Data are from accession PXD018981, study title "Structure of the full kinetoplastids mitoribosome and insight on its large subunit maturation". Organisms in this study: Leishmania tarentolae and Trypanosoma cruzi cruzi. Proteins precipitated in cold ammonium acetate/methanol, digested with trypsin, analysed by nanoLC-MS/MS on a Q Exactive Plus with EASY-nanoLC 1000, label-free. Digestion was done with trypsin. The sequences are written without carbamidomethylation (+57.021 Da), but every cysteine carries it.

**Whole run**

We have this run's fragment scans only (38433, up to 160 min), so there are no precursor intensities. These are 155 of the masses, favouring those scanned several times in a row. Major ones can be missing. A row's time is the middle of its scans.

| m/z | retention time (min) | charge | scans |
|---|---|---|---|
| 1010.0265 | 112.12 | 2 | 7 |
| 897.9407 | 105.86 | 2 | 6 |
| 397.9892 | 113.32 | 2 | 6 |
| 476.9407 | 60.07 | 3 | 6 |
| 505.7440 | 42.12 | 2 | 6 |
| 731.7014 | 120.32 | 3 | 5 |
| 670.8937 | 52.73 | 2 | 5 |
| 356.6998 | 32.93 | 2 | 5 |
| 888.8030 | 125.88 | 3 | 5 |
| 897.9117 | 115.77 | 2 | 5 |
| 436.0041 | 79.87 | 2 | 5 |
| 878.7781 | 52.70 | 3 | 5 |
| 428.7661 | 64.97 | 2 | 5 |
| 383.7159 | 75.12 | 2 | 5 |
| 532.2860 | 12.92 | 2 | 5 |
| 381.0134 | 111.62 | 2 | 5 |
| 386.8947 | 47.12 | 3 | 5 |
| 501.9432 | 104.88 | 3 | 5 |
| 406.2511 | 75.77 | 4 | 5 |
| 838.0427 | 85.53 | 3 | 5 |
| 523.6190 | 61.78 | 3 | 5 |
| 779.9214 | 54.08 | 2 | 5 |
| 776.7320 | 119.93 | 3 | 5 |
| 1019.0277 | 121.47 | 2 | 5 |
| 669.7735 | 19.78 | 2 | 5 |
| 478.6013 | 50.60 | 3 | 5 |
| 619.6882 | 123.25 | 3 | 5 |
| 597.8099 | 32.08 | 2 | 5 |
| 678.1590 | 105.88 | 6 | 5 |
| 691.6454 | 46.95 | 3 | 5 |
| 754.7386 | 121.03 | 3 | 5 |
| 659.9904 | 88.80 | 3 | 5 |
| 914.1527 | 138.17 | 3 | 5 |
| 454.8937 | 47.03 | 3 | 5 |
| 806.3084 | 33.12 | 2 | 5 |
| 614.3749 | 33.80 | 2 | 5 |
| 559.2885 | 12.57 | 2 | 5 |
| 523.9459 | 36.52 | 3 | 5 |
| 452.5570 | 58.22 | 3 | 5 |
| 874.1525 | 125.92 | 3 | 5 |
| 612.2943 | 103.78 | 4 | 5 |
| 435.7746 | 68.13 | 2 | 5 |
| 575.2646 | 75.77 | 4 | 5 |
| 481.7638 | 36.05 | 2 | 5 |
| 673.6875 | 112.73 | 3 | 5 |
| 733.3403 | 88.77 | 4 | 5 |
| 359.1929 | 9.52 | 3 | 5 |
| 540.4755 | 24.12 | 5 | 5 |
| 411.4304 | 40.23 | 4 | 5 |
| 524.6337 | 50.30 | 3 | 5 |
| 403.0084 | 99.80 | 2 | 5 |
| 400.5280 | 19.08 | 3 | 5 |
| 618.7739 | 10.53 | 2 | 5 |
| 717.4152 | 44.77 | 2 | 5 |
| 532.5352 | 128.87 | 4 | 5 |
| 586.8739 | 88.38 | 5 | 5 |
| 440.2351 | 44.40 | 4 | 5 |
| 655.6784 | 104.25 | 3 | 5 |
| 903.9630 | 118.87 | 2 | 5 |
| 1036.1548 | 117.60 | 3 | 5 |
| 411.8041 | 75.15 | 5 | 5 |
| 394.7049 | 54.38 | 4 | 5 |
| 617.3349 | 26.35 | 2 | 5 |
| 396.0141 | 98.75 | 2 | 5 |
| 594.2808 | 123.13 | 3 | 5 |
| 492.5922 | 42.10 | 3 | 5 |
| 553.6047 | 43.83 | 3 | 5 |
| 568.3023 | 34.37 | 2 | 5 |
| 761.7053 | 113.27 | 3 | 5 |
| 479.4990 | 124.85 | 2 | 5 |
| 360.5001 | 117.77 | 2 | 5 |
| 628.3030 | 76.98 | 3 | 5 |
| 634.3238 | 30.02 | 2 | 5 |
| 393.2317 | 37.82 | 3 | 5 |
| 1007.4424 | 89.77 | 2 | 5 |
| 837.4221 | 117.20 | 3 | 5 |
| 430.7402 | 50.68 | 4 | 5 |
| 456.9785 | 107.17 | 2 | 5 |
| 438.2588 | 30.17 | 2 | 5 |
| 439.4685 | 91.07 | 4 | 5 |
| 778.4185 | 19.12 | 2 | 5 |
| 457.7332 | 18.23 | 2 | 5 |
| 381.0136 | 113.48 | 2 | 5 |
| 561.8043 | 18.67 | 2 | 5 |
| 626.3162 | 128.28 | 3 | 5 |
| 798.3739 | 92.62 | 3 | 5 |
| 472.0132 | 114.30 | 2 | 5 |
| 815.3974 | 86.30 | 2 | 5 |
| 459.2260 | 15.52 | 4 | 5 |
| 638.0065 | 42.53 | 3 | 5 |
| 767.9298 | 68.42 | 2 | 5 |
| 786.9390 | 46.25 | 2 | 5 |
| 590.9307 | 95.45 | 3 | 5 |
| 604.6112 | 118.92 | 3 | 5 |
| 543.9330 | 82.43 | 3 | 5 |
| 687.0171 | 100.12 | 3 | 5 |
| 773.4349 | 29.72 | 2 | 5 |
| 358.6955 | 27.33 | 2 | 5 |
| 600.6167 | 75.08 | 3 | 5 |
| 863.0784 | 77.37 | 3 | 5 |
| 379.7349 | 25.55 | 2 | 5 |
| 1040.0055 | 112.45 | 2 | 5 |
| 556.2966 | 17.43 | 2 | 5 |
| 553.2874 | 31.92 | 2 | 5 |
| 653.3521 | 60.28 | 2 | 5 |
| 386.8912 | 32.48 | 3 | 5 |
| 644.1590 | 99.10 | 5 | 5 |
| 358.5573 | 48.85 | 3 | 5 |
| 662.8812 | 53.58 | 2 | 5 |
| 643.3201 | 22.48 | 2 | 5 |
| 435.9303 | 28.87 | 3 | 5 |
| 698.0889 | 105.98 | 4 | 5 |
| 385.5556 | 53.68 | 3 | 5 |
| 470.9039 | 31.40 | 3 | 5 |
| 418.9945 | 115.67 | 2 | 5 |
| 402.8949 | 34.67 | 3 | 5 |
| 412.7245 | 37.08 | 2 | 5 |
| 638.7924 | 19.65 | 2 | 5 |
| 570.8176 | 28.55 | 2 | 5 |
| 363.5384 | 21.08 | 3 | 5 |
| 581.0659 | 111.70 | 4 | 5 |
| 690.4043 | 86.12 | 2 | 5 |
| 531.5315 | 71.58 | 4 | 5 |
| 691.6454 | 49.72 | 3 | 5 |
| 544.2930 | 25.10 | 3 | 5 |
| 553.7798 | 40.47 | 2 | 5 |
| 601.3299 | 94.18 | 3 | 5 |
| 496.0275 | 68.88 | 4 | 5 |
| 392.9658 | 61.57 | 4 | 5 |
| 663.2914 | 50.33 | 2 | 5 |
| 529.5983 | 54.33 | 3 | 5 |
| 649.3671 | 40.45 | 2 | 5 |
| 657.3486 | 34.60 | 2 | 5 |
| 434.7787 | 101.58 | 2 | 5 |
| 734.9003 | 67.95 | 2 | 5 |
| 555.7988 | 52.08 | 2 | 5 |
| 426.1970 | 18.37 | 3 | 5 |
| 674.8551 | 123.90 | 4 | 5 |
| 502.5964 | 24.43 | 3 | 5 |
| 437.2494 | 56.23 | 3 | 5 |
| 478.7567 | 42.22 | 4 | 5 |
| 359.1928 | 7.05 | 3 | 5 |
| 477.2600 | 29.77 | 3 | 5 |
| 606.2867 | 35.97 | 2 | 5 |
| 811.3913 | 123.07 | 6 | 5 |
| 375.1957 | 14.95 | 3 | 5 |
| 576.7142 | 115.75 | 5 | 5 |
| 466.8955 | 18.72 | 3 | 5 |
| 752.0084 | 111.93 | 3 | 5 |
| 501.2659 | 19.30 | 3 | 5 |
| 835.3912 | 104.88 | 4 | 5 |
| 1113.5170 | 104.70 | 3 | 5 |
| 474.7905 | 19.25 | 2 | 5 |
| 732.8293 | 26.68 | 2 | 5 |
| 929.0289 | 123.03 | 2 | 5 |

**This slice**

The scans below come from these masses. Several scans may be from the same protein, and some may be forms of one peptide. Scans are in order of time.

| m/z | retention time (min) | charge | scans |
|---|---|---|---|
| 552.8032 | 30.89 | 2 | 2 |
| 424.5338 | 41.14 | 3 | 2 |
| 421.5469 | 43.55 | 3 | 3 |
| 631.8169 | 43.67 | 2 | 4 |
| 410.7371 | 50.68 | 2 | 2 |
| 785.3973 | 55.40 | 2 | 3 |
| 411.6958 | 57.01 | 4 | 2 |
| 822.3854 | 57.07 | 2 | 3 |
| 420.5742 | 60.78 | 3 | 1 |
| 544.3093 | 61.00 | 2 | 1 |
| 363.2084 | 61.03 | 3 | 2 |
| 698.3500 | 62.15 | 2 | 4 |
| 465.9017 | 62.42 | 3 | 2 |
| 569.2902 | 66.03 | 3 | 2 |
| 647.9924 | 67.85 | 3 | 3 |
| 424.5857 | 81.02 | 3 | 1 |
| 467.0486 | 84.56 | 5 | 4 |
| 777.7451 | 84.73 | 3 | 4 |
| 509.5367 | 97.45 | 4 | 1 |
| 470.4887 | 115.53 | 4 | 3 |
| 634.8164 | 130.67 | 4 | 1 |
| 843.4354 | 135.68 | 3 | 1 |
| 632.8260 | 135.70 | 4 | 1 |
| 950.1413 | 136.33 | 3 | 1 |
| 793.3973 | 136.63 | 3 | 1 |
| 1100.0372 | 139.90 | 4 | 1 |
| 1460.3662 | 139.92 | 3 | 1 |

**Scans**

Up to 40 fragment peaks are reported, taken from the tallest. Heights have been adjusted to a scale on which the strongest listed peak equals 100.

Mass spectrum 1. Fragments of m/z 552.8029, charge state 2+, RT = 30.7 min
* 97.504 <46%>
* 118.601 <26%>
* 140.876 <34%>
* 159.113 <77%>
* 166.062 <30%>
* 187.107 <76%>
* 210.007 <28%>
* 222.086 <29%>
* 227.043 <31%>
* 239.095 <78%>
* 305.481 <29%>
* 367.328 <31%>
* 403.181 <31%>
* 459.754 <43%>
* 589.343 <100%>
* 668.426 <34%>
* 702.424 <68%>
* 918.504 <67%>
Candidate peptides:
1) SVSEIAASRGK	probable
Fragment assignments: y6 at 589.34; a2 at 159.11; b2 at 187.11; y7 at 702.42; y9 at 918.50; y9++ at 459.75; b4 at 403.18

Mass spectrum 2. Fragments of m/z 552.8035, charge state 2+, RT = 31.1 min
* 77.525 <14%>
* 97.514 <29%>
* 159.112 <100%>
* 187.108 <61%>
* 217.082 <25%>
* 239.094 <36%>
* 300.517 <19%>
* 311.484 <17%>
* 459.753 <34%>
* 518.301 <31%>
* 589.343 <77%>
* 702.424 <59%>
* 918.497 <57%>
The same precursor as scan 1 and at about the same time. Shared peaks include scan 1's b2, y6, y7, y9 and y9++.
Candidate peptides:
1) SVSEIAASRGK	probable
Fragment assignments: a2 at 159.11; y6 at 589.34; b2 at 187.11; y7 at 702.42; y9 at 918.50; y9++ at 459.75; y5 at 518.30; internal SE at 217.08

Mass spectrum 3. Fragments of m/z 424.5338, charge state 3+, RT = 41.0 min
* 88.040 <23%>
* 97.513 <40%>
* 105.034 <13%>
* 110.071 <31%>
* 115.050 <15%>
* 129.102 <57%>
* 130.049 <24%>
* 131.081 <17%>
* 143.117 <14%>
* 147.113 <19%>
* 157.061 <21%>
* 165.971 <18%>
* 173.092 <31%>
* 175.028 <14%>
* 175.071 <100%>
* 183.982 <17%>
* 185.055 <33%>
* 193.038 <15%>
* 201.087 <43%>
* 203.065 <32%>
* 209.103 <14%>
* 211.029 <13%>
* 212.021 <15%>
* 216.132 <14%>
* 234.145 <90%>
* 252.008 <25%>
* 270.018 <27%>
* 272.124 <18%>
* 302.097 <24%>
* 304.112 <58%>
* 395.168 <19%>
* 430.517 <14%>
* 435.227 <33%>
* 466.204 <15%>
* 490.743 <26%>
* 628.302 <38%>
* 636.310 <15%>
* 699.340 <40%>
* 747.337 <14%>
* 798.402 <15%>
Candidate peptides:
1) DSAEAVAHAADSK	secure
Fragment assignments: a2 at 175.07; y2 at 234.15; y1-H2O at 129.10; internal AE at 201.09; y7 at 699.34; y6 at 628.30; b2-H2O at 185.06; y9++ at 435.23; b2 at 203.07; imm H at 110.07; internal AE-CO at 173.09; y10-H2O++ at 490.74; a1 at 88.04; y1 at 147.11; internal HAAD at 395.17; internal AEA at 272.12; y8 at 798.40; y2-H2O at 216.13; internal AH at 209.10

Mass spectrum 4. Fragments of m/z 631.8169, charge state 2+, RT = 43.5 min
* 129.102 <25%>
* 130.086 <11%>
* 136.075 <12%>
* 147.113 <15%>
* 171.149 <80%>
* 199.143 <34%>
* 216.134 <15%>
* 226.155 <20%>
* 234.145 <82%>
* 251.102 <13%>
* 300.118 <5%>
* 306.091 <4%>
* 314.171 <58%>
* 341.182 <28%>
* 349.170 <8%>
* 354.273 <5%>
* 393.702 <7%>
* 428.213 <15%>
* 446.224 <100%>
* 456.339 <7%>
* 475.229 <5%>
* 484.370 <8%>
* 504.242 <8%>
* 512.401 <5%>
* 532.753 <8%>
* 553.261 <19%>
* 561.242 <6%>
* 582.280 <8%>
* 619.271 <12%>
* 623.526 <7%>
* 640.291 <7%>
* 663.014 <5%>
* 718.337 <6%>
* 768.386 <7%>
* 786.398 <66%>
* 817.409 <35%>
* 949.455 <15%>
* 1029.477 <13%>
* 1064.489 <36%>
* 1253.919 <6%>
Candidate peptides:
1) VVDYPKDPDSK	secure
Fragment assignments: y4 at 446.22; y2 at 234.15; a2 at 171.15; y7 at 786.40; b3 at 314.17; y9 at 1064.49; b7 at 817.41; b2 at 199.14; internal PKD at 341.18; y1-H2O at 129.10; internal PK at 226.16; internal PKDPD at 553.26; y8 at 949.46; y2-H2O at 216.13; y1 at 147.11; y4-H2O at 428.21; b9 at 1029.48; imm Y at 136.08; y1-NH3 at 130.09; y9++ at 532.75; y3 at 349.17; internal DYPK at 504.24; y10++ at 582.28; y7++ at 393.70; y7-H2O at 768.39; internal PKDPDS at 640.29; y5 at 561.24; internal PDS at 300.12; y8++ at 475.23

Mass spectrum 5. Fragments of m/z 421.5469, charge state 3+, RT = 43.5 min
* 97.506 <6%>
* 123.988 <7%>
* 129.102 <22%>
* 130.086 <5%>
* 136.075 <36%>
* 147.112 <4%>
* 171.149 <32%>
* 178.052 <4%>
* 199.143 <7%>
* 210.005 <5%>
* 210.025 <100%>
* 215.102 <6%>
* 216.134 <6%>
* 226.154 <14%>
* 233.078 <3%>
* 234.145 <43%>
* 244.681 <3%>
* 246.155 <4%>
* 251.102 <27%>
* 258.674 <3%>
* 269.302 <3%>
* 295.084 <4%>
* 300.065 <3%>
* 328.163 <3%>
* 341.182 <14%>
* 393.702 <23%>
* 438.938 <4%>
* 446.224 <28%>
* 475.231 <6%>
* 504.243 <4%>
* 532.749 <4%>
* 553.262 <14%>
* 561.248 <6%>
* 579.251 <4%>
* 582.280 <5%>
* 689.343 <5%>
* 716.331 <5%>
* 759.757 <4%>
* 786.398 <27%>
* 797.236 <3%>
The same neutral mass as scan 4, in a different charge state and at about the same time. Recurring here: scan 4's y2, y4, y5, y7, y7++, y8++, y9++ and y10++.
Candidate peptides:
1) VVDYPKDPDSK	secure
Fragment assignments: y2 at 234.15; imm Y at 136.08; a2 at 171.15; y4 at 446.22; y7 at 786.40; y7++ at 393.70; y1-H2O at 129.10; internal PKD at 341.18; internal PKDPD at 553.26; internal PK at 226.15; b2 at 199.14; y8++ at 475.23; y4-NH3++ at 215.10; y2-H2O at 216.13; y5 at 561.25; y6 at 689.34; y1-NH3 at 130.09; y10++ at 582.28; internal DYPK at 504.24; y1 at 147.11; y9++ at 532.75

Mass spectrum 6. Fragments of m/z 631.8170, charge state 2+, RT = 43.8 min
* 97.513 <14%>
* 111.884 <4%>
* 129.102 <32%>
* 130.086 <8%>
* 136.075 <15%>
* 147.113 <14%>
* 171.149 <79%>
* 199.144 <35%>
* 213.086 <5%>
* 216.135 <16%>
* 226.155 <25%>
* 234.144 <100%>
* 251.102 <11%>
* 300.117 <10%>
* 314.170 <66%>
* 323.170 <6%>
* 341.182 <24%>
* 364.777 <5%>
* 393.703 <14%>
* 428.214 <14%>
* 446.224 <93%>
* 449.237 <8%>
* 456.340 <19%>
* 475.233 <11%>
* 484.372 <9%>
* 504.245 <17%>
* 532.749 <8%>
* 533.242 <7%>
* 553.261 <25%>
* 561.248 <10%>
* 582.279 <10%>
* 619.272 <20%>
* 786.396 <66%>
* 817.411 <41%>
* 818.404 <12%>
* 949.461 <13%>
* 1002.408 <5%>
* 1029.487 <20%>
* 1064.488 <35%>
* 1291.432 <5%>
Same precursor as scan 4 and at about the same time. Shared peaks include scan 4's y5, y7, y7++, y8, y8++, y9, y9++ and y10++.
Candidate peptides:
1) VVDYPKDPDSK	secure
Fragment assignments: y2 at 234.14; y4 at 446.22; a2 at 171.15; b3 at 314.17; y7 at 786.40; b7 at 817.41; b2 at 199.14; y9 at 1064.49; y1-H2O at 129.10; internal PK at 226.16; internal PKDPD at 553.26; internal PKD at 341.18; b9 at 1029.49; internal DYPK at 504.25; y2-H2O at 216.14; imm Y at 136.08; y7++ at 393.70; y4-H2O at 428.21; y1 at 147.11; y8 at 949.46; y8++ at 475.23; internal PDS at 300.12; y10++ at 582.28; y5 at 561.25; y9++ at 532.75; y1-NH3 at 130.09; internal DP at 213.09

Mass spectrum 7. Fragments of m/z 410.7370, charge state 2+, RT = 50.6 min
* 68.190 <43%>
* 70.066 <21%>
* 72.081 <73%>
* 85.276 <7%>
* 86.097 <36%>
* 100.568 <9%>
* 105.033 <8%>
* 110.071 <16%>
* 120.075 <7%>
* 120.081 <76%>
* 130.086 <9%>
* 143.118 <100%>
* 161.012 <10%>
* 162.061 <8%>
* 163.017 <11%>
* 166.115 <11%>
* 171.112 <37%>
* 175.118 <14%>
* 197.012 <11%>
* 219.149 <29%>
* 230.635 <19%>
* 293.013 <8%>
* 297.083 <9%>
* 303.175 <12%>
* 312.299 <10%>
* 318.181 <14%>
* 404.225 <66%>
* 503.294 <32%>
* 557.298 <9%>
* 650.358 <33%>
Candidate peptides:
1) AVFVTGAR	secure
Fragment assignments: a2 at 143.12; imm F at 120.08; imm V at 72.08; y4 at 404.23; b2 at 171.11; y6 at 650.36; y5 at 503.29; y1 at 175.12; b3 at 318.18; y3 at 303.18; b6-H2O at 557.30

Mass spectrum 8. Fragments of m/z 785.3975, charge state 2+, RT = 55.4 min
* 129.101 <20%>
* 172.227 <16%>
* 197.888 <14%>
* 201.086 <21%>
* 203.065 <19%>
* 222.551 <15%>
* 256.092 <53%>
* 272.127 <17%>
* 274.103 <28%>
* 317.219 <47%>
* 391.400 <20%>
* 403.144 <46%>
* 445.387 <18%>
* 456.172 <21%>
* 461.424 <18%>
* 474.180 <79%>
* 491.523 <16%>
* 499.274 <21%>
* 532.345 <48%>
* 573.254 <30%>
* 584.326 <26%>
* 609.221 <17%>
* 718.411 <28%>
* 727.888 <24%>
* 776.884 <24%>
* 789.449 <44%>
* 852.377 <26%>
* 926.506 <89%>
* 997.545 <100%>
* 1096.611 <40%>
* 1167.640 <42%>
Against scan 3, the neutral mass is about 298.20 Da heavier. The peaks in common include scan 3's b2. Moved by the same mass, divided by the ion's charge: scan 3's y2 to 532.35 (y5 here), y6 to 926.51 (y9 here), y7 to 997.55 (y10 here), y8 to 1096.61 (y11 here), y9++ to 584.33 (y12++ here).
Candidate peptides:
1) DSAEAVAHAADSKGLK	secure
Fragment assignments: y10 at 997.55; y9 at 926.51; b5 at 474.18; b3-H2O at 256.09; y5 at 532.35; y3 at 317.22; b4 at 403.14; y8 at 789.45; y12 at 1167.64; y11 at 1096.61; b6 at 573.25; b3 at 274.10; y7 at 718.41; y12++ at 584.33; b9 at 852.38; y15++ at 727.89; prec-NH3++ at 776.88; internal AE at 201.09; b5-H2O at 456.17; y10++ at 499.27; y1-H2O at 129.10; b2 at 203.07

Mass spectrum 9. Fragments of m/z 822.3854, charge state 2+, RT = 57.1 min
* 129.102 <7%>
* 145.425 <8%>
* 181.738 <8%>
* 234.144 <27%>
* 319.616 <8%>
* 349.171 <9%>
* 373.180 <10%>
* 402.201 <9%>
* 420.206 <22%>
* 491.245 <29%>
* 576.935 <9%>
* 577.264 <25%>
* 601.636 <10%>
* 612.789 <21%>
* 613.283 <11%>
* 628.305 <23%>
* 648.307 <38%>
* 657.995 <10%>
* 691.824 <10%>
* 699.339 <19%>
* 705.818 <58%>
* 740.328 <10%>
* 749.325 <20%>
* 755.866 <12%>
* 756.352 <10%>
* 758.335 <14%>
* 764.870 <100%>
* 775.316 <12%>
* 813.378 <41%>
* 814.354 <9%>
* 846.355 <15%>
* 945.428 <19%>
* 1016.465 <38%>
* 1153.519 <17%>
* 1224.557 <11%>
Compared with scan 3, the neutral mass is about 372.18 Da heavier. Shared peaks include scan 3's y2, y6 and y7.
Candidate peptides:
1) DTRDSAEAVAHAADSK	secure
Fragment assignments: y15++ at 764.87; b14++ at 705.82; prec-H2O++ at 813.38; b13++ at 648.31; b10 at 1016.47; y5 at 491.25; y2 at 234.14; b11++ at 577.26; y6 at 628.31; y4 at 420.21; b12++ at 612.79; b15++ at 749.33; b9 at 945.43; y7 at 699.34; b11 at 1153.52; b8 at 846.36; b7 at 775.32; y15-H2O++ at 755.87; b12 at 1224.56; b15-H2O++ at 740.33; b3 at 373.18; y15-NH3++ at 756.35; y3 at 349.17; y4-H2O at 402.20; y1-H2O at 129.10

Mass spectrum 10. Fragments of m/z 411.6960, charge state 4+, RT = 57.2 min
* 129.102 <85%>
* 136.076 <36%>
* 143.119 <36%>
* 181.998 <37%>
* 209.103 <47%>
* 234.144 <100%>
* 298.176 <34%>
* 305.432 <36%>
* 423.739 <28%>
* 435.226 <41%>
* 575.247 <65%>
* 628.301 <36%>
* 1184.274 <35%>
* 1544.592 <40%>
Against scan 3, the neutral mass is about 372.18 Da heavier. The peaks in common include that scan's y2, y6 and y9++. Shifted by that mass: that scan's b2 to 575.25 (b5 here).
Candidate peptides:
1) DTRDSAEAVAHAADSK	probable
Fragment assignments: y2 at 234.14; y1-H2O at 129.10; b5 at 575.25; y9++ at 435.23; y6 at 628.30

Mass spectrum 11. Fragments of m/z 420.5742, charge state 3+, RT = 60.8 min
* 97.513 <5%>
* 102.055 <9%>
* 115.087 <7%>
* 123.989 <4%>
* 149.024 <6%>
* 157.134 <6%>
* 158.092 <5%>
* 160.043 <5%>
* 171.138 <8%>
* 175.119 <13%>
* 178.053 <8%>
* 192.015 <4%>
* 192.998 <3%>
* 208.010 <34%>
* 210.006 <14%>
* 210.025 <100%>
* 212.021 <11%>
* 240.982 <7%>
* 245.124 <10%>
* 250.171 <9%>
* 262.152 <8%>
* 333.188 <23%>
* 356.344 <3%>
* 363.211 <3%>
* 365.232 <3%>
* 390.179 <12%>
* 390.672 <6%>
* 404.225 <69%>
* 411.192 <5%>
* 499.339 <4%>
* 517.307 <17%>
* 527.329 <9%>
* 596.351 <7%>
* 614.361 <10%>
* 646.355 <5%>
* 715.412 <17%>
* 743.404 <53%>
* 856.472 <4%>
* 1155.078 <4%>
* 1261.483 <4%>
Candidate peptides:
1) ALRSVSEIAASR	secure
Fragment assignments: y4 at 404.23; b7 at 743.40; y3 at 333.19; a7 at 715.41; y5 at 517.31; y1 at 175.12; y2-NH3 at 245.12; b6 at 614.36; b5 at 527.33; imm E at 102.06; y2 at 262.15; b6-H2O at 596.35; a2 at 157.13; y1-NH3 at 158.09; y6 at 646.36

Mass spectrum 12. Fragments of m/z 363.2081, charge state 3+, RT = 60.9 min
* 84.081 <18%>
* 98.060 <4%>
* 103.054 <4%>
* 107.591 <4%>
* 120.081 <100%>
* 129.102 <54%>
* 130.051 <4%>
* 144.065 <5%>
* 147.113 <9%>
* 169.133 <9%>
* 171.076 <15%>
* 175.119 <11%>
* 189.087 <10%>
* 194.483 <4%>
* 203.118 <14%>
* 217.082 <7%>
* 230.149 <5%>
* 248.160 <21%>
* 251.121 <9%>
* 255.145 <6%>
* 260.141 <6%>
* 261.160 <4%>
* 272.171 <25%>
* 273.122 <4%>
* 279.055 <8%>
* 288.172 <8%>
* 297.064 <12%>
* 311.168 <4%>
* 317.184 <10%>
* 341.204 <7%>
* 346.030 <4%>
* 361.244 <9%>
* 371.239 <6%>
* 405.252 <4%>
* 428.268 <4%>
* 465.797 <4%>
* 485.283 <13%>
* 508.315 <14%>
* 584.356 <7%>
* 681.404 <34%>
Candidate peptides:
1) FMKPVNVPR	secure
Fragment assignments: imm F at 120.08; y6 at 681.40; y2 at 272.17; imm K-NH3 at 84.08; y4 at 485.28; y1 at 175.12; a2 at 251.12; y6++ at 341.20; y5 at 584.36; y2-NH3 at 255.15; internal MK at 260.14; y3 at 371.24; y7++ at 405.25

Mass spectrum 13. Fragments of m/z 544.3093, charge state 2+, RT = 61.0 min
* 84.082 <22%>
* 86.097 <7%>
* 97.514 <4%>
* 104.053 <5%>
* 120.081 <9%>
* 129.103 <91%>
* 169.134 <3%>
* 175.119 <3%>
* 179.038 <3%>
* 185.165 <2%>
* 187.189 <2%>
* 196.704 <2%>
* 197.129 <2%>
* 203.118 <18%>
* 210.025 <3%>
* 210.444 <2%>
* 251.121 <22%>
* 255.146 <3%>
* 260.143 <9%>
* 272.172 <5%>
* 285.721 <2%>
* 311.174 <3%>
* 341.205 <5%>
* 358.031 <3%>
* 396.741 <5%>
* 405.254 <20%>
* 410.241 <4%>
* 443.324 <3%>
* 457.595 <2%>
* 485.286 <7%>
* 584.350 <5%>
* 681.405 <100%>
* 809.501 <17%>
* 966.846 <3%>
The same neutral mass as scan 12, in a different charge state and at about the same time. Shared peaks include scan 12's y1, y2, y4, y5, y6, y6++ and y7++.
Candidate peptides:
1) FMKPVNVPR	secure
Fragment assignments: y6 at 681.41; a2 at 251.12; imm K-NH3 at 84.08; y7++ at 405.25; y7 at 809.50; imm F at 120.08; internal MK at 260.14; y4 at 485.29; y5 at 584.35; imm M at 104.05; y6++ at 341.21; y7-NH3++ at 396.74; y2 at 272.17; internal PVNV at 410.24; y2-NH3 at 255.15; internal PVN at 311.17; y1 at 175.12; internal PV-CO at 169.13; internal PV at 197.13

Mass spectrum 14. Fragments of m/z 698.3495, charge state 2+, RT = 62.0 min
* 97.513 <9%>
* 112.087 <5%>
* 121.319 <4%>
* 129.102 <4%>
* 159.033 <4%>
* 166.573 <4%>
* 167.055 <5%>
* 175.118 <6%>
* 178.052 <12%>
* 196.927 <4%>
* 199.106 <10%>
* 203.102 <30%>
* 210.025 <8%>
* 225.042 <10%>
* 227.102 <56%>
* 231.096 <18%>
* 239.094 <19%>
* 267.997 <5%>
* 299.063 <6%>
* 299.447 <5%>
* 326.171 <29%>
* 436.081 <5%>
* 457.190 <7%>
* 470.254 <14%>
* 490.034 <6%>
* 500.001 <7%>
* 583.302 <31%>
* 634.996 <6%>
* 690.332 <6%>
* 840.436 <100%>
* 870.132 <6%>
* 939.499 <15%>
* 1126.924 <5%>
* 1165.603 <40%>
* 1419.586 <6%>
Candidate peptides:
1) TEPEVPYKYNR	probable
Fragment assignments: y6 at 840.44; internal EP at 227.10; y9 at 1165.60; y9++ at 583.30; a2 at 203.10; internal PEV at 326.17; b2 at 231.10; y7 at 939.50; y7++ at 470.25; internal EP-CO at 199.11; b4 at 457.19; y1 at 175.12; imm R-NH3 at 112.09

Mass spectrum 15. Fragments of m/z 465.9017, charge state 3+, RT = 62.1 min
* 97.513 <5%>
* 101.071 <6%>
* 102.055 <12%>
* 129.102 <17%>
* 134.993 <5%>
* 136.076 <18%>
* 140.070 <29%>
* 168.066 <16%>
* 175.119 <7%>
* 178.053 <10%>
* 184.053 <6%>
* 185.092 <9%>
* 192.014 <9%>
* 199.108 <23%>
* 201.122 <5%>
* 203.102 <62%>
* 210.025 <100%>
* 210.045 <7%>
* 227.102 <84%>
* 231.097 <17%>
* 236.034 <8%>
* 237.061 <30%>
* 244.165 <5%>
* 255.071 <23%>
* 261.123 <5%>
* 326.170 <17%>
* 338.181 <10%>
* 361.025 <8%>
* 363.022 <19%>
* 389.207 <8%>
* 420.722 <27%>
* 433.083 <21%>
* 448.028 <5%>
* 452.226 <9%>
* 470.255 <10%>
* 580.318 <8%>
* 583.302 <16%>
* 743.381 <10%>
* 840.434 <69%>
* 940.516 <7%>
The same neutral mass as scan 14, in a different charge state and at about the same time. Recurring here: scan 14's b2, y1, y6, y7++ and y9++.
Candidate peptides:
1) TEPEVPYKYNR	secure
Fragment assignments: y6 at 840.43; a2 at 203.10; y6++ at 420.72; imm Y at 136.08; internal PEV at 326.17; b2 at 231.10; y9++ at 583.30; imm E at 102.06; y5 at 743.38; y7++ at 470.26; y3 at 452.23; y9+++ at 389.21; y4 at 580.32; y1 at 175.12

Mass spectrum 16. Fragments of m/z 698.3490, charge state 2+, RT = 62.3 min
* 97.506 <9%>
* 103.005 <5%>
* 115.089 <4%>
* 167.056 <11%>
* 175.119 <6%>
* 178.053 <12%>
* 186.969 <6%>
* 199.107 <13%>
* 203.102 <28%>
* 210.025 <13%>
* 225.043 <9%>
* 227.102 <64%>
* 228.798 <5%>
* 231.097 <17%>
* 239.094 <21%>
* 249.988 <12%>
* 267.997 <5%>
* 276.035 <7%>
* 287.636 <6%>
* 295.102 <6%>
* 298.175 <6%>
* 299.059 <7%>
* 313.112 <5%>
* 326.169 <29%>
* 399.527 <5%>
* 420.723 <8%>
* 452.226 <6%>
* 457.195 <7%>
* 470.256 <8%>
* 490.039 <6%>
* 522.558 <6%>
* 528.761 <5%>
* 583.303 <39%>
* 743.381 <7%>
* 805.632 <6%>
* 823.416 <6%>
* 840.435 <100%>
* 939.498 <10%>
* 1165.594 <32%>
The same neutral mass as scan 15, in a different charge state and at about the same time. The peaks in common include that scan's b2, y1, y3, y5, y6, y6++, y7++ and y9++.
Candidate peptides:
1) TEPEVPYKYNR	secure
Fragment assignments: y6 at 840.44; internal EP at 227.10; y9++ at 583.30; y9 at 1165.59; internal PEV at 326.17; a2 at 203.10; b2 at 231.10; internal EP-CO at 199.11; y7 at 939.50; y6++ at 420.72; y7++ at 470.26; b4 at 457.20; y5 at 743.38; y3 at 452.23; y6-NH3 at 823.42; y1 at 175.12

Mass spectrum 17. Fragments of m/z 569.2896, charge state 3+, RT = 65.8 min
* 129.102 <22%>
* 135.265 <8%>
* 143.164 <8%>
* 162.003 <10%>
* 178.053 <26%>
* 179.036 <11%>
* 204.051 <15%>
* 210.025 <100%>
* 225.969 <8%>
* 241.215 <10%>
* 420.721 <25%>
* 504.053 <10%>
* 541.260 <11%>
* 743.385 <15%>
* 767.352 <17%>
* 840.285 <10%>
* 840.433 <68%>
Compared with scan 14, the neutral mass is about 310.16 Da heavier. Shared peaks include scan 14's y6. Moved by the same mass: that scan's b2 to 541.26 (b5 here), b4 to 767.35 (b7 here).
Candidate peptides:
1) [-17.0265]-QAKTEPEVPYKYNR	probable
Fragment assignments: y6 at 840.43; y6++ at 420.72; b7 at 767.35; y5 at 743.39; b5 at 541.26

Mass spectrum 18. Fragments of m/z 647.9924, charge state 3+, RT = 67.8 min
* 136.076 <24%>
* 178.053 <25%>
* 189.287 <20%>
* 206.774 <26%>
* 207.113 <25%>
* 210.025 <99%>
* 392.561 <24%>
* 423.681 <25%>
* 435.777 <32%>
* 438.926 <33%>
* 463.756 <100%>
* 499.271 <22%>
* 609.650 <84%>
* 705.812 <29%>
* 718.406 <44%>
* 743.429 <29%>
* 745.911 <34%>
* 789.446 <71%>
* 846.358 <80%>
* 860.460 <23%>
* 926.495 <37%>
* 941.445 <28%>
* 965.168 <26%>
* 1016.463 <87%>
Relative to scan 9, this peptide measures about 298.20 Da heavier. Shared peaks include that scan's b8, b10 and b14++. Moved by the same mass: that scan's y4 to 718.41 (y7 here), y5 to 789.45 (y8 here), y6 to 926.50 (y9 here).
Candidate peptides:
1) DTRDSAEAVAHAADSKGLK	probable
Fragment assignments: y9++ at 463.76; b10 at 1016.46; y18+++ at 609.65; b8 at 846.36; y8 at 789.45; y7 at 718.41; y9 at 926.50; b14++ at 705.81; b8++ at 423.68; y10++ at 499.27

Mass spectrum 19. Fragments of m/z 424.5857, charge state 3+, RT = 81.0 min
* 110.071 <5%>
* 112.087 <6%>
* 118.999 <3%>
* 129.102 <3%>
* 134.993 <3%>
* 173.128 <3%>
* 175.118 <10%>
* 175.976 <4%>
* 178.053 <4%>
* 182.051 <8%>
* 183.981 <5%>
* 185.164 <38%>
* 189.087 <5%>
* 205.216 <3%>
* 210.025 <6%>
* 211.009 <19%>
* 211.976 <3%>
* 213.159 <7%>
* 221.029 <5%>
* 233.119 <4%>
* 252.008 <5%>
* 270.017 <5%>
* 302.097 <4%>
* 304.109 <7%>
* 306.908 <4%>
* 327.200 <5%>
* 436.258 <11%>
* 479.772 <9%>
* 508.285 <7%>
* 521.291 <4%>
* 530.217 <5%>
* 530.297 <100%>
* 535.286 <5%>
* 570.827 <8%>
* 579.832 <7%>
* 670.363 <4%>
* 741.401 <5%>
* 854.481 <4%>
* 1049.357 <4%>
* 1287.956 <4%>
Candidate peptides:
1) LVTSLANELRR	secure
Fragment assignments: y9++ at 530.30; a2 at 185.16; y7++ at 436.26; y1 at 175.12; y8++ at 479.77; y10-H2O++ at 570.83; b2 at 213.16; y10++ at 579.83; imm R-NH3 at 112.09; internal TS at 189.09; y6-NH3 at 741.40; y5-NH3 at 670.36; y9-H2O++ at 521.29; y7-NH3 at 854.48

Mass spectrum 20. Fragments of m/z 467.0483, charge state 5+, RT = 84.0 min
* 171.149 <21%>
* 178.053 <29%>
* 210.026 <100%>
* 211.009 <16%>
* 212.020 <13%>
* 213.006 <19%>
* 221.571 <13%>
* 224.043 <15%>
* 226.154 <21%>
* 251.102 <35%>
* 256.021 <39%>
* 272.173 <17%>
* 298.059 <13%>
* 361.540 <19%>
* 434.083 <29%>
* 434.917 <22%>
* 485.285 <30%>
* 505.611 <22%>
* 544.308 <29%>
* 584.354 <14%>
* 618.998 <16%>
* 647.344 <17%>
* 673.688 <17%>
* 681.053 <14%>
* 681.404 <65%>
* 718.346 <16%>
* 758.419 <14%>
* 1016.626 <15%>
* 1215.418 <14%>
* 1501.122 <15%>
Against scan 13, this peptide measures about 1243.60 Da heavier. The peaks in common include scan 13's y2, y4, y5 and y6.
Candidate peptides:
1) VVDYPKDPDSKFMKPVNVPR	probable
Fragment assignments: y6 at 681.40; y4 at 485.29; y9++ at 544.31; y11+++ at 434.92; y13+++ at 505.61; a2 at 171.15; y2 at 272.17; y16+++ at 619.00; y5 at 584.35

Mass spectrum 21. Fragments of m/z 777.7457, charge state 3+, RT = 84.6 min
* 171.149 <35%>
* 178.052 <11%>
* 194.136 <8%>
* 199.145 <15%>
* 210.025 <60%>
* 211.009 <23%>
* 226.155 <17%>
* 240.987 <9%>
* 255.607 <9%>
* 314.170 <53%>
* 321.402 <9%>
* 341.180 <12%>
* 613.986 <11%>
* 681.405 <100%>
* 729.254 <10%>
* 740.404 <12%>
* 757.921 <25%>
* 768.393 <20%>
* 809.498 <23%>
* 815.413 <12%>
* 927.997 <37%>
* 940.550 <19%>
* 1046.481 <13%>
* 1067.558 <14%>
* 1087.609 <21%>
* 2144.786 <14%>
Relative to scan 6, this peptide measures about 1068.60 Da heavier. The peaks in common include scan 6's b2 and b3. Shifted by that mass, divided by the ion's charge: that scan's y7++ to 928.00 (y16++ here).
Candidate peptides:
1) VVDYPKDPDSKFMKPVNVPR	probable
Fragment assignments: y6 at 681.41; b3 at 314.17; y16++ at 928.00; a2 at 171.15; y13++ at 757.92; y7 at 809.50; y9 at 1087.61; y8 at 940.55; internal PK at 226.16; b2 at 199.15; y14++ at 815.41; internal PKD at 341.18

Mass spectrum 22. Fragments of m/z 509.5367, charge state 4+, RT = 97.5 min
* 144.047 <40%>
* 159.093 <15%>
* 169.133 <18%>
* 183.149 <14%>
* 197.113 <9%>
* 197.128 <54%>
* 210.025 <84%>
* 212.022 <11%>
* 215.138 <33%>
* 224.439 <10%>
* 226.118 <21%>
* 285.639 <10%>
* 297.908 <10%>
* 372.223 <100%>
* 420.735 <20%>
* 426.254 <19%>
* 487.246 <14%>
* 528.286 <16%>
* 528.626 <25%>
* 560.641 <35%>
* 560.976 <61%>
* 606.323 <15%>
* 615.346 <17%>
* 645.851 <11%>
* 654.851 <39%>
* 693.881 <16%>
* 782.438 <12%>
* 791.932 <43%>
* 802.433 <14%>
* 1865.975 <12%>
Candidate peptides:
1) ELLPPVTKENIWKDPQK	probable
Fragment assignments: y3 at 372.22; y14+++ isotope at 560.98; y13++ at 791.93; y14+++ at 560.64; a2 at 215.14; y13+++ isotope at 528.63; y14++++ at 420.74; y5 at 615.35; y13+++ at 528.29; y11++ at 693.88; imm W at 159.09; y4 at 487.25

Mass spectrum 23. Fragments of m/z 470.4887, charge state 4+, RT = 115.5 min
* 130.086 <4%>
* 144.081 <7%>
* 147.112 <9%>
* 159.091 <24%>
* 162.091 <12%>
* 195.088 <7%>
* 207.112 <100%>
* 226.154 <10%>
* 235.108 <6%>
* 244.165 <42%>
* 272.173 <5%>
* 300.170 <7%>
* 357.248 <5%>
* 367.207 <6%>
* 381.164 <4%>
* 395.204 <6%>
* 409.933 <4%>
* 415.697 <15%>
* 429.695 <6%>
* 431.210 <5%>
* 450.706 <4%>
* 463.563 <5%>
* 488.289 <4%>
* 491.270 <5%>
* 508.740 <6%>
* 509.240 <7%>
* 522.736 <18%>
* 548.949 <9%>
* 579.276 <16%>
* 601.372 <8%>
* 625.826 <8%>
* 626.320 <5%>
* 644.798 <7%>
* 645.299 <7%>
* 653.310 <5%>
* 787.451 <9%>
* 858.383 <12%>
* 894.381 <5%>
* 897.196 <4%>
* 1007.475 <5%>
Candidate peptides:
1) SFSGLHGPDGHWIMLPK	secure
Fragment assignments: a2 at 207.11; y2 at 244.17; imm W at 159.09; y2-H2O at 226.15; y6 at 787.45; y1 at 147.11; y15+++ at 548.95; y5 at 601.37; internal HG at 195.09; internal WI at 300.17; b2 at 235.11; internal SGLH at 395.20; internal WIM at 431.21; y8++ at 491.27; y3 at 357.25; internal WI-CO at 272.17; y4 at 488.29; y1-NH3 at 130.09; internal GHW at 381.16

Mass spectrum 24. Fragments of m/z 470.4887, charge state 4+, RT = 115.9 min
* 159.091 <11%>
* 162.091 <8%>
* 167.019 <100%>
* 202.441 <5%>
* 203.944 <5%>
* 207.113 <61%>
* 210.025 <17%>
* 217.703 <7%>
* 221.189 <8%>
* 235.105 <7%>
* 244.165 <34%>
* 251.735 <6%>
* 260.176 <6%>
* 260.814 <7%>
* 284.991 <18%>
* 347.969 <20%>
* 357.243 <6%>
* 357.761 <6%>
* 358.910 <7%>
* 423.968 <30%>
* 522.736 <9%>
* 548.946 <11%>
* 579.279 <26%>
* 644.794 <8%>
The same precursor as scan 23 and at about the same time. The peaks in common include scan 23's b2, y2, y3 and y15+++.
Candidate peptides:
1) SFSGLHGPDGHWIMLPK	uncertain
Fragment assignments: a2 at 207.11; y2 at 244.17; imm W at 159.09; y15+++ at 548.95; b2 at 235.11; y3 at 357.24

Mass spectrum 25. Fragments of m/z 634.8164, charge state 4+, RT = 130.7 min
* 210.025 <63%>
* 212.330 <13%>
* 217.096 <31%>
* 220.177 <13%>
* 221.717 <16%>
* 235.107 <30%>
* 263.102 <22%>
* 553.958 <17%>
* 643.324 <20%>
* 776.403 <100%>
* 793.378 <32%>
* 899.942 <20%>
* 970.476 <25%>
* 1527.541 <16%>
Candidate peptides:
1) FDFSKLNVN[+0.9840]GGAMALGHPFAATGGR	favoured
Fragment assignments: y8 at 776.40; y17++ at 793.38; a2 at 235.11; y10 at 970.48; b2 at 263.10; y13++ at 643.32; y19++ at 899.94

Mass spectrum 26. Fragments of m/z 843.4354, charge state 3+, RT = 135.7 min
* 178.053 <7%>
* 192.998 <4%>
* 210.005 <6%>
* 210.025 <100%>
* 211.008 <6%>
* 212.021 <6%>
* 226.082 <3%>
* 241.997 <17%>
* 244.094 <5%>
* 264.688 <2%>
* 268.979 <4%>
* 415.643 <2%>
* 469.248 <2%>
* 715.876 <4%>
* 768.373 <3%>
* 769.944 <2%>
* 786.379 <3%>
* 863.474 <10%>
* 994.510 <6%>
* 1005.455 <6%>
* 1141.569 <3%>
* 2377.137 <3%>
Candidate peptides:
1) ENIWKDPQKTFFMPFAPYIR	probable
Fragment assignments: y7 at 863.47; y8 at 994.51; b2 at 244.09; y9 at 1141.57; b6 at 786.38; b6-H2O at 768.37; b2-H2O at 226.08

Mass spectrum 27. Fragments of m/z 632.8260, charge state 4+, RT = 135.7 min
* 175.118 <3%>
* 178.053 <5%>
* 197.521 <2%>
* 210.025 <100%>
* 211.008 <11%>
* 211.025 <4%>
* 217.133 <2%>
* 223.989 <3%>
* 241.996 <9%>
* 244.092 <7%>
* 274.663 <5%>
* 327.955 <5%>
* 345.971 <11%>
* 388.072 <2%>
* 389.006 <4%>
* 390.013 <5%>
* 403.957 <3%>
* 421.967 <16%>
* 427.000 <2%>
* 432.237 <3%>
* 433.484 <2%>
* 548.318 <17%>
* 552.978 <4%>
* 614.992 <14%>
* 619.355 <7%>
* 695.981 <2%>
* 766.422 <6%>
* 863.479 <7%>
Candidate peptides:
1) ENIWKDPQKTFFMPFAPYIR	probable
Fragment assignments: y4 at 548.32; b2 at 244.09; y5 at 619.36; y7 at 863.48; y6 at 766.42; y4++ at 274.66; y1 at 175.12; y7++ at 432.24

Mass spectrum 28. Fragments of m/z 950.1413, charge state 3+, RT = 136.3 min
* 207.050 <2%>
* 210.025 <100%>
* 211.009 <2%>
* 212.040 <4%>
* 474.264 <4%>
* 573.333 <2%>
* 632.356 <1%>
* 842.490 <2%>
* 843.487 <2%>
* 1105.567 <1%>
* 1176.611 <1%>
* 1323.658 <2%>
Candidate peptides: no confident match

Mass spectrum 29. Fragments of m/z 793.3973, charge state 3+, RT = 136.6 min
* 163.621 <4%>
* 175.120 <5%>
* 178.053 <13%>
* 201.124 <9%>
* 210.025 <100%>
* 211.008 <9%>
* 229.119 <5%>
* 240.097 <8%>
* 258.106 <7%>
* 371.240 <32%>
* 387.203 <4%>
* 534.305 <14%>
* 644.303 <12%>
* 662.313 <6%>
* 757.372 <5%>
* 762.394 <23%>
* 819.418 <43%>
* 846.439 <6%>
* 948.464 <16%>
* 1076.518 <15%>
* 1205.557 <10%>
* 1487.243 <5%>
Candidate peptides:
1) EAFSNIIAVDLEQEGPMYPVR	secure
Fragment assignments: y7 at 819.42; y3 at 371.24; y6 at 762.39; y8 at 948.46; y9 at 1076.52; y4 at 534.31; b6-H2O at 644.30; y10 at 1205.56; internal DL-CO at 201.12; b6 at 662.31; b8 at 846.44; internal DL at 229.12; y1 at 175.12

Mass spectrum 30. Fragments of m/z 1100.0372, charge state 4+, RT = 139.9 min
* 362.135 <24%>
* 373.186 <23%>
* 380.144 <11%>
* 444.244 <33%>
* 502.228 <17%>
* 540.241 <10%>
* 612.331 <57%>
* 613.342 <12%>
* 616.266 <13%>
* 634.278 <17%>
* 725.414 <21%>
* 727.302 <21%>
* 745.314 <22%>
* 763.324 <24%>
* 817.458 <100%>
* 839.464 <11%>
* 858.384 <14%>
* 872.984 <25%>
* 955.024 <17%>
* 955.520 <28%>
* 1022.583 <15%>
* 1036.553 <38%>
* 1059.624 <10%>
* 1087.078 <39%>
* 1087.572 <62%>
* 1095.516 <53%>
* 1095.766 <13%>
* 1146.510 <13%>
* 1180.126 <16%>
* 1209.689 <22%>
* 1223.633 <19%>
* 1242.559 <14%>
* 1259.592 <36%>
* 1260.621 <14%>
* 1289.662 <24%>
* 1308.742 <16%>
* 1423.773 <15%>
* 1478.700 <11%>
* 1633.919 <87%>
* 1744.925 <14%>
Candidate peptides:
1) SSSPFQEPNTAIYDTYM[+15.9949]SWTYFQPIDVNIEKLPAPEAK as its M+3 isotope	probable
Fragment assignments: y15++ at 817.46; y15 at 1633.92; y19++ isotope at 1087.57; y6 at 612.33; y19++ at 1087.08; y18++ at 1036.55; b12 at 1259.59; y4 at 444.24; y17++ isotope at 955.52; y16-NH3++ at 872.98; b7 at 763.32; internal YDT-H2O at 362.14; internal PFQ at 373.19; y11 at 1209.69; b7-H2O at 745.31; y7 at 725.41; y21++ at 1223.63; y17++ at 955.02; internal PFQE at 502.23; b6 at 634.28; y12 at 1308.74; y20++ at 1180.13; y13 at 1423.77; b12-NH3 at 1242.56; y16-NH3 at 1744.93; b6-H2O at 616.27; b11 at 1146.51; internal YDT at 380.14; internal TYFQ at 540.24

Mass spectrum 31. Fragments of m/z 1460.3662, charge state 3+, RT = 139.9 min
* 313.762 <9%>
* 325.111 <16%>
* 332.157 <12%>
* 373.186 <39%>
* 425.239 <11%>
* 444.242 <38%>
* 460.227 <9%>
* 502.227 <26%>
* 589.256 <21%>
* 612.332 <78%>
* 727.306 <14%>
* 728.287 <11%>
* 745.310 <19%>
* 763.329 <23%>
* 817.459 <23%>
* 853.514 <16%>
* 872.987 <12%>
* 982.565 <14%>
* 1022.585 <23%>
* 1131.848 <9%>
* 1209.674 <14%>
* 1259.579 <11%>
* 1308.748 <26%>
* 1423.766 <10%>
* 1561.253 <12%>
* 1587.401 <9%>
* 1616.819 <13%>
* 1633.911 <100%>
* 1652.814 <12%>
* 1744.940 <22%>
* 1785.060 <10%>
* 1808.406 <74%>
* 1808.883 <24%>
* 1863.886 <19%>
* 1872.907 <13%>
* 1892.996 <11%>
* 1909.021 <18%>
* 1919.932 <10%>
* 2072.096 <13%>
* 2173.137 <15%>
Candidate peptides:
1) SSSPFQEPNTAIYDTYMSWTYFQPIDVNIEKLPAPEAK as its M+1 isotope	probable
Fragment assignments: y15 at 1633.91; y6 at 612.33; y31++ at 1808.41; internal PFQ at 373.19; y4 at 444.24; y12 at 1308.75; internal PFQE at 502.23; b7 at 763.33; y15++ at 817.46; y16-NH3 at 1744.94; b7-H2O at 745.31; y32-H2O++ at 1863.89; y17 at 1909.02; y8 at 853.51; y19 at 2173.14; y11 at 1209.67; y9 at 982.57; y32++ at 1872.91; y18 at 2072.10; y27++ at 1616.82; internal SPF at 332.16; y16-NH3++ at 872.99; b12 at 1259.58; internal PIDV at 425.24; y13 at 1423.77

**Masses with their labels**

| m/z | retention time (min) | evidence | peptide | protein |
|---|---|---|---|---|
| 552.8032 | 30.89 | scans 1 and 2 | SVSEIAASRGK | Uncharacterized protein (A0A640KW77) |
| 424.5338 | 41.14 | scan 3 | DSAEAVAHAADSK | Uncharacterized protein (A0A640KW77) |
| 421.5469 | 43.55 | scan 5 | VVDYPKDPDSK | Uncharacterized protein (A0A2V2UYH1) |
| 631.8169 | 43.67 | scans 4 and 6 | VVDYPKDPDSK | Uncharacterized protein (A0A2V2UYH1) |
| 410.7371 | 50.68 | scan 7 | AVFVTGAR | Putative thiolase protein-like protein (A0A2V2UNF4) |
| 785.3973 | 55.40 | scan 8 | DSAEAVAHAADSKGLK | Uncharacterized protein (A0A640KW77) |
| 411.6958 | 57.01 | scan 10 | DTRDSAEAVAHAADSK | Uncharacterized protein (A0A640KW77) |
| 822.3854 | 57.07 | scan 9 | DTRDSAEAVAHAADSK | Uncharacterized protein (A0A640KW77) |
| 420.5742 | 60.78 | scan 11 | ALRSVSEIAASR | Uncharacterized protein (A0A640KW77) |
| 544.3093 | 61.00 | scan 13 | FMKPVNVPR | Uncharacterized protein (A0A2V2UYH1) |
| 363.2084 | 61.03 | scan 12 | FMKPVNVPR | Uncharacterized protein (A0A2V2UYH1) |
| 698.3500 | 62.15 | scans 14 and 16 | TEPEVPYKYNR | Uncharacterized protein (A0A2V2UYH1) |
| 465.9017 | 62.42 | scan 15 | TEPEVPYKYNR | Uncharacterized protein (A0A2V2UYH1) |
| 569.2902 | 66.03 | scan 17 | [-17.0265]-QAKTEPEVPYKYNR | Uncharacterized protein (A0A2V2UYH1) |
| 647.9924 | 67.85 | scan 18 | DTRDSAEAVAHAADSKGLK | Uncharacterized protein (A0A640KW77) |
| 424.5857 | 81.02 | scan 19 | LVTSLANELRR | Putative thiolase protein-like protein (A0A2V2UNF4) |
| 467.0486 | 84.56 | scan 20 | VVDYPKDPDSKFMKPVNVPR | Uncharacterized protein (A0A2V2UYH1) |
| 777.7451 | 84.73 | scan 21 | VVDYPKDPDSKFMKPVNVPR | Uncharacterized protein (A0A2V2UYH1) |
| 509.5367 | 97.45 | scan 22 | ELLPPVTKENIWKDPQK | Uncharacterized protein (A0A2V2UYH1) |
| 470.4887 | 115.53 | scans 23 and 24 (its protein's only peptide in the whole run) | SFSGLHGPDGHWIMLPK | Transmembrane protein (A0A2V2XDT7) (rests on one peptide) |
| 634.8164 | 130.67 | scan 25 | FDFSKLNVN[+0.9840]GGAMALGHPFAATGGR (uncertain) | Putative thiolase protein-like protein (A0A2V2UNF4), if the peptide is right |
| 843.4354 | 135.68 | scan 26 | ENIWKDPQKTFFMPFAPYIR | Uncharacterized protein (A0A2V2UYH1) |
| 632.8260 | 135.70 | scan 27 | ENIWKDPQKTFFMPFAPYIR | Uncharacterized protein (A0A2V2UYH1) |
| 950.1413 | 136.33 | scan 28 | unassigned | - |
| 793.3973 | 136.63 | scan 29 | EAFSNIIAVDLEQEGPMYPVR | Uncharacterized protein (A0A640KW77) |
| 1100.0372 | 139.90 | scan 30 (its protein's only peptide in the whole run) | SSSPFQEPNTAIYDTYM[+15.9949]SWTYFQPIDVNIEKLPAPEAK as its M+3 isotope | Transmembrane protein (A0A2V2XDT7) (rests on one peptide) |
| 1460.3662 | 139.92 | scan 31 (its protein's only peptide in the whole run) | SSSPFQEPNTAIYDTYMSWTYFQPIDVNIEKLPAPEAK as its M+1 isotope | Transmembrane protein (A0A2V2XDT7) (rests on one peptide) |

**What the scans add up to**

- Scans 1, 2, 3, 8, 9, 10, 11, 18 and 29: 7 peptides of Uncharacterized protein (LtaPh_3618400, A0A640KW77, Leishmania tarentolae). These scans cover residues 63-81, 196-216 and 278-291 of its 431 residues.
- Scans 4, 5, 6, 12, 13, 14, 15, 16, 17, 20, 21, 22, 26 and 27: 7 peptides of Uncharacterized protein (C4B63_84g174c, A0A2V2UYH1, Trypanosoma cruzi). These scans cover residues 39-52 and 79-126 of its 143 residues.
- Scans 7 and 19: 2 peptides of Putative thiolase protein-like protein (C4B63_140g28, A0A2V2UNF4, Trypanosoma cruzi). These scans cover residues 12-19 and 408-418 of its 447 residues. Scan 25 may belong here too.
- Scans 23, 30 and 31: 2 peptides of Transmembrane protein (C3747_20g11, A0A2V2XDT7, Trypanosoma cruzi). These scans cover residues 49-86 and 134-150 of its 156 residues. Scan 24 may belong here too.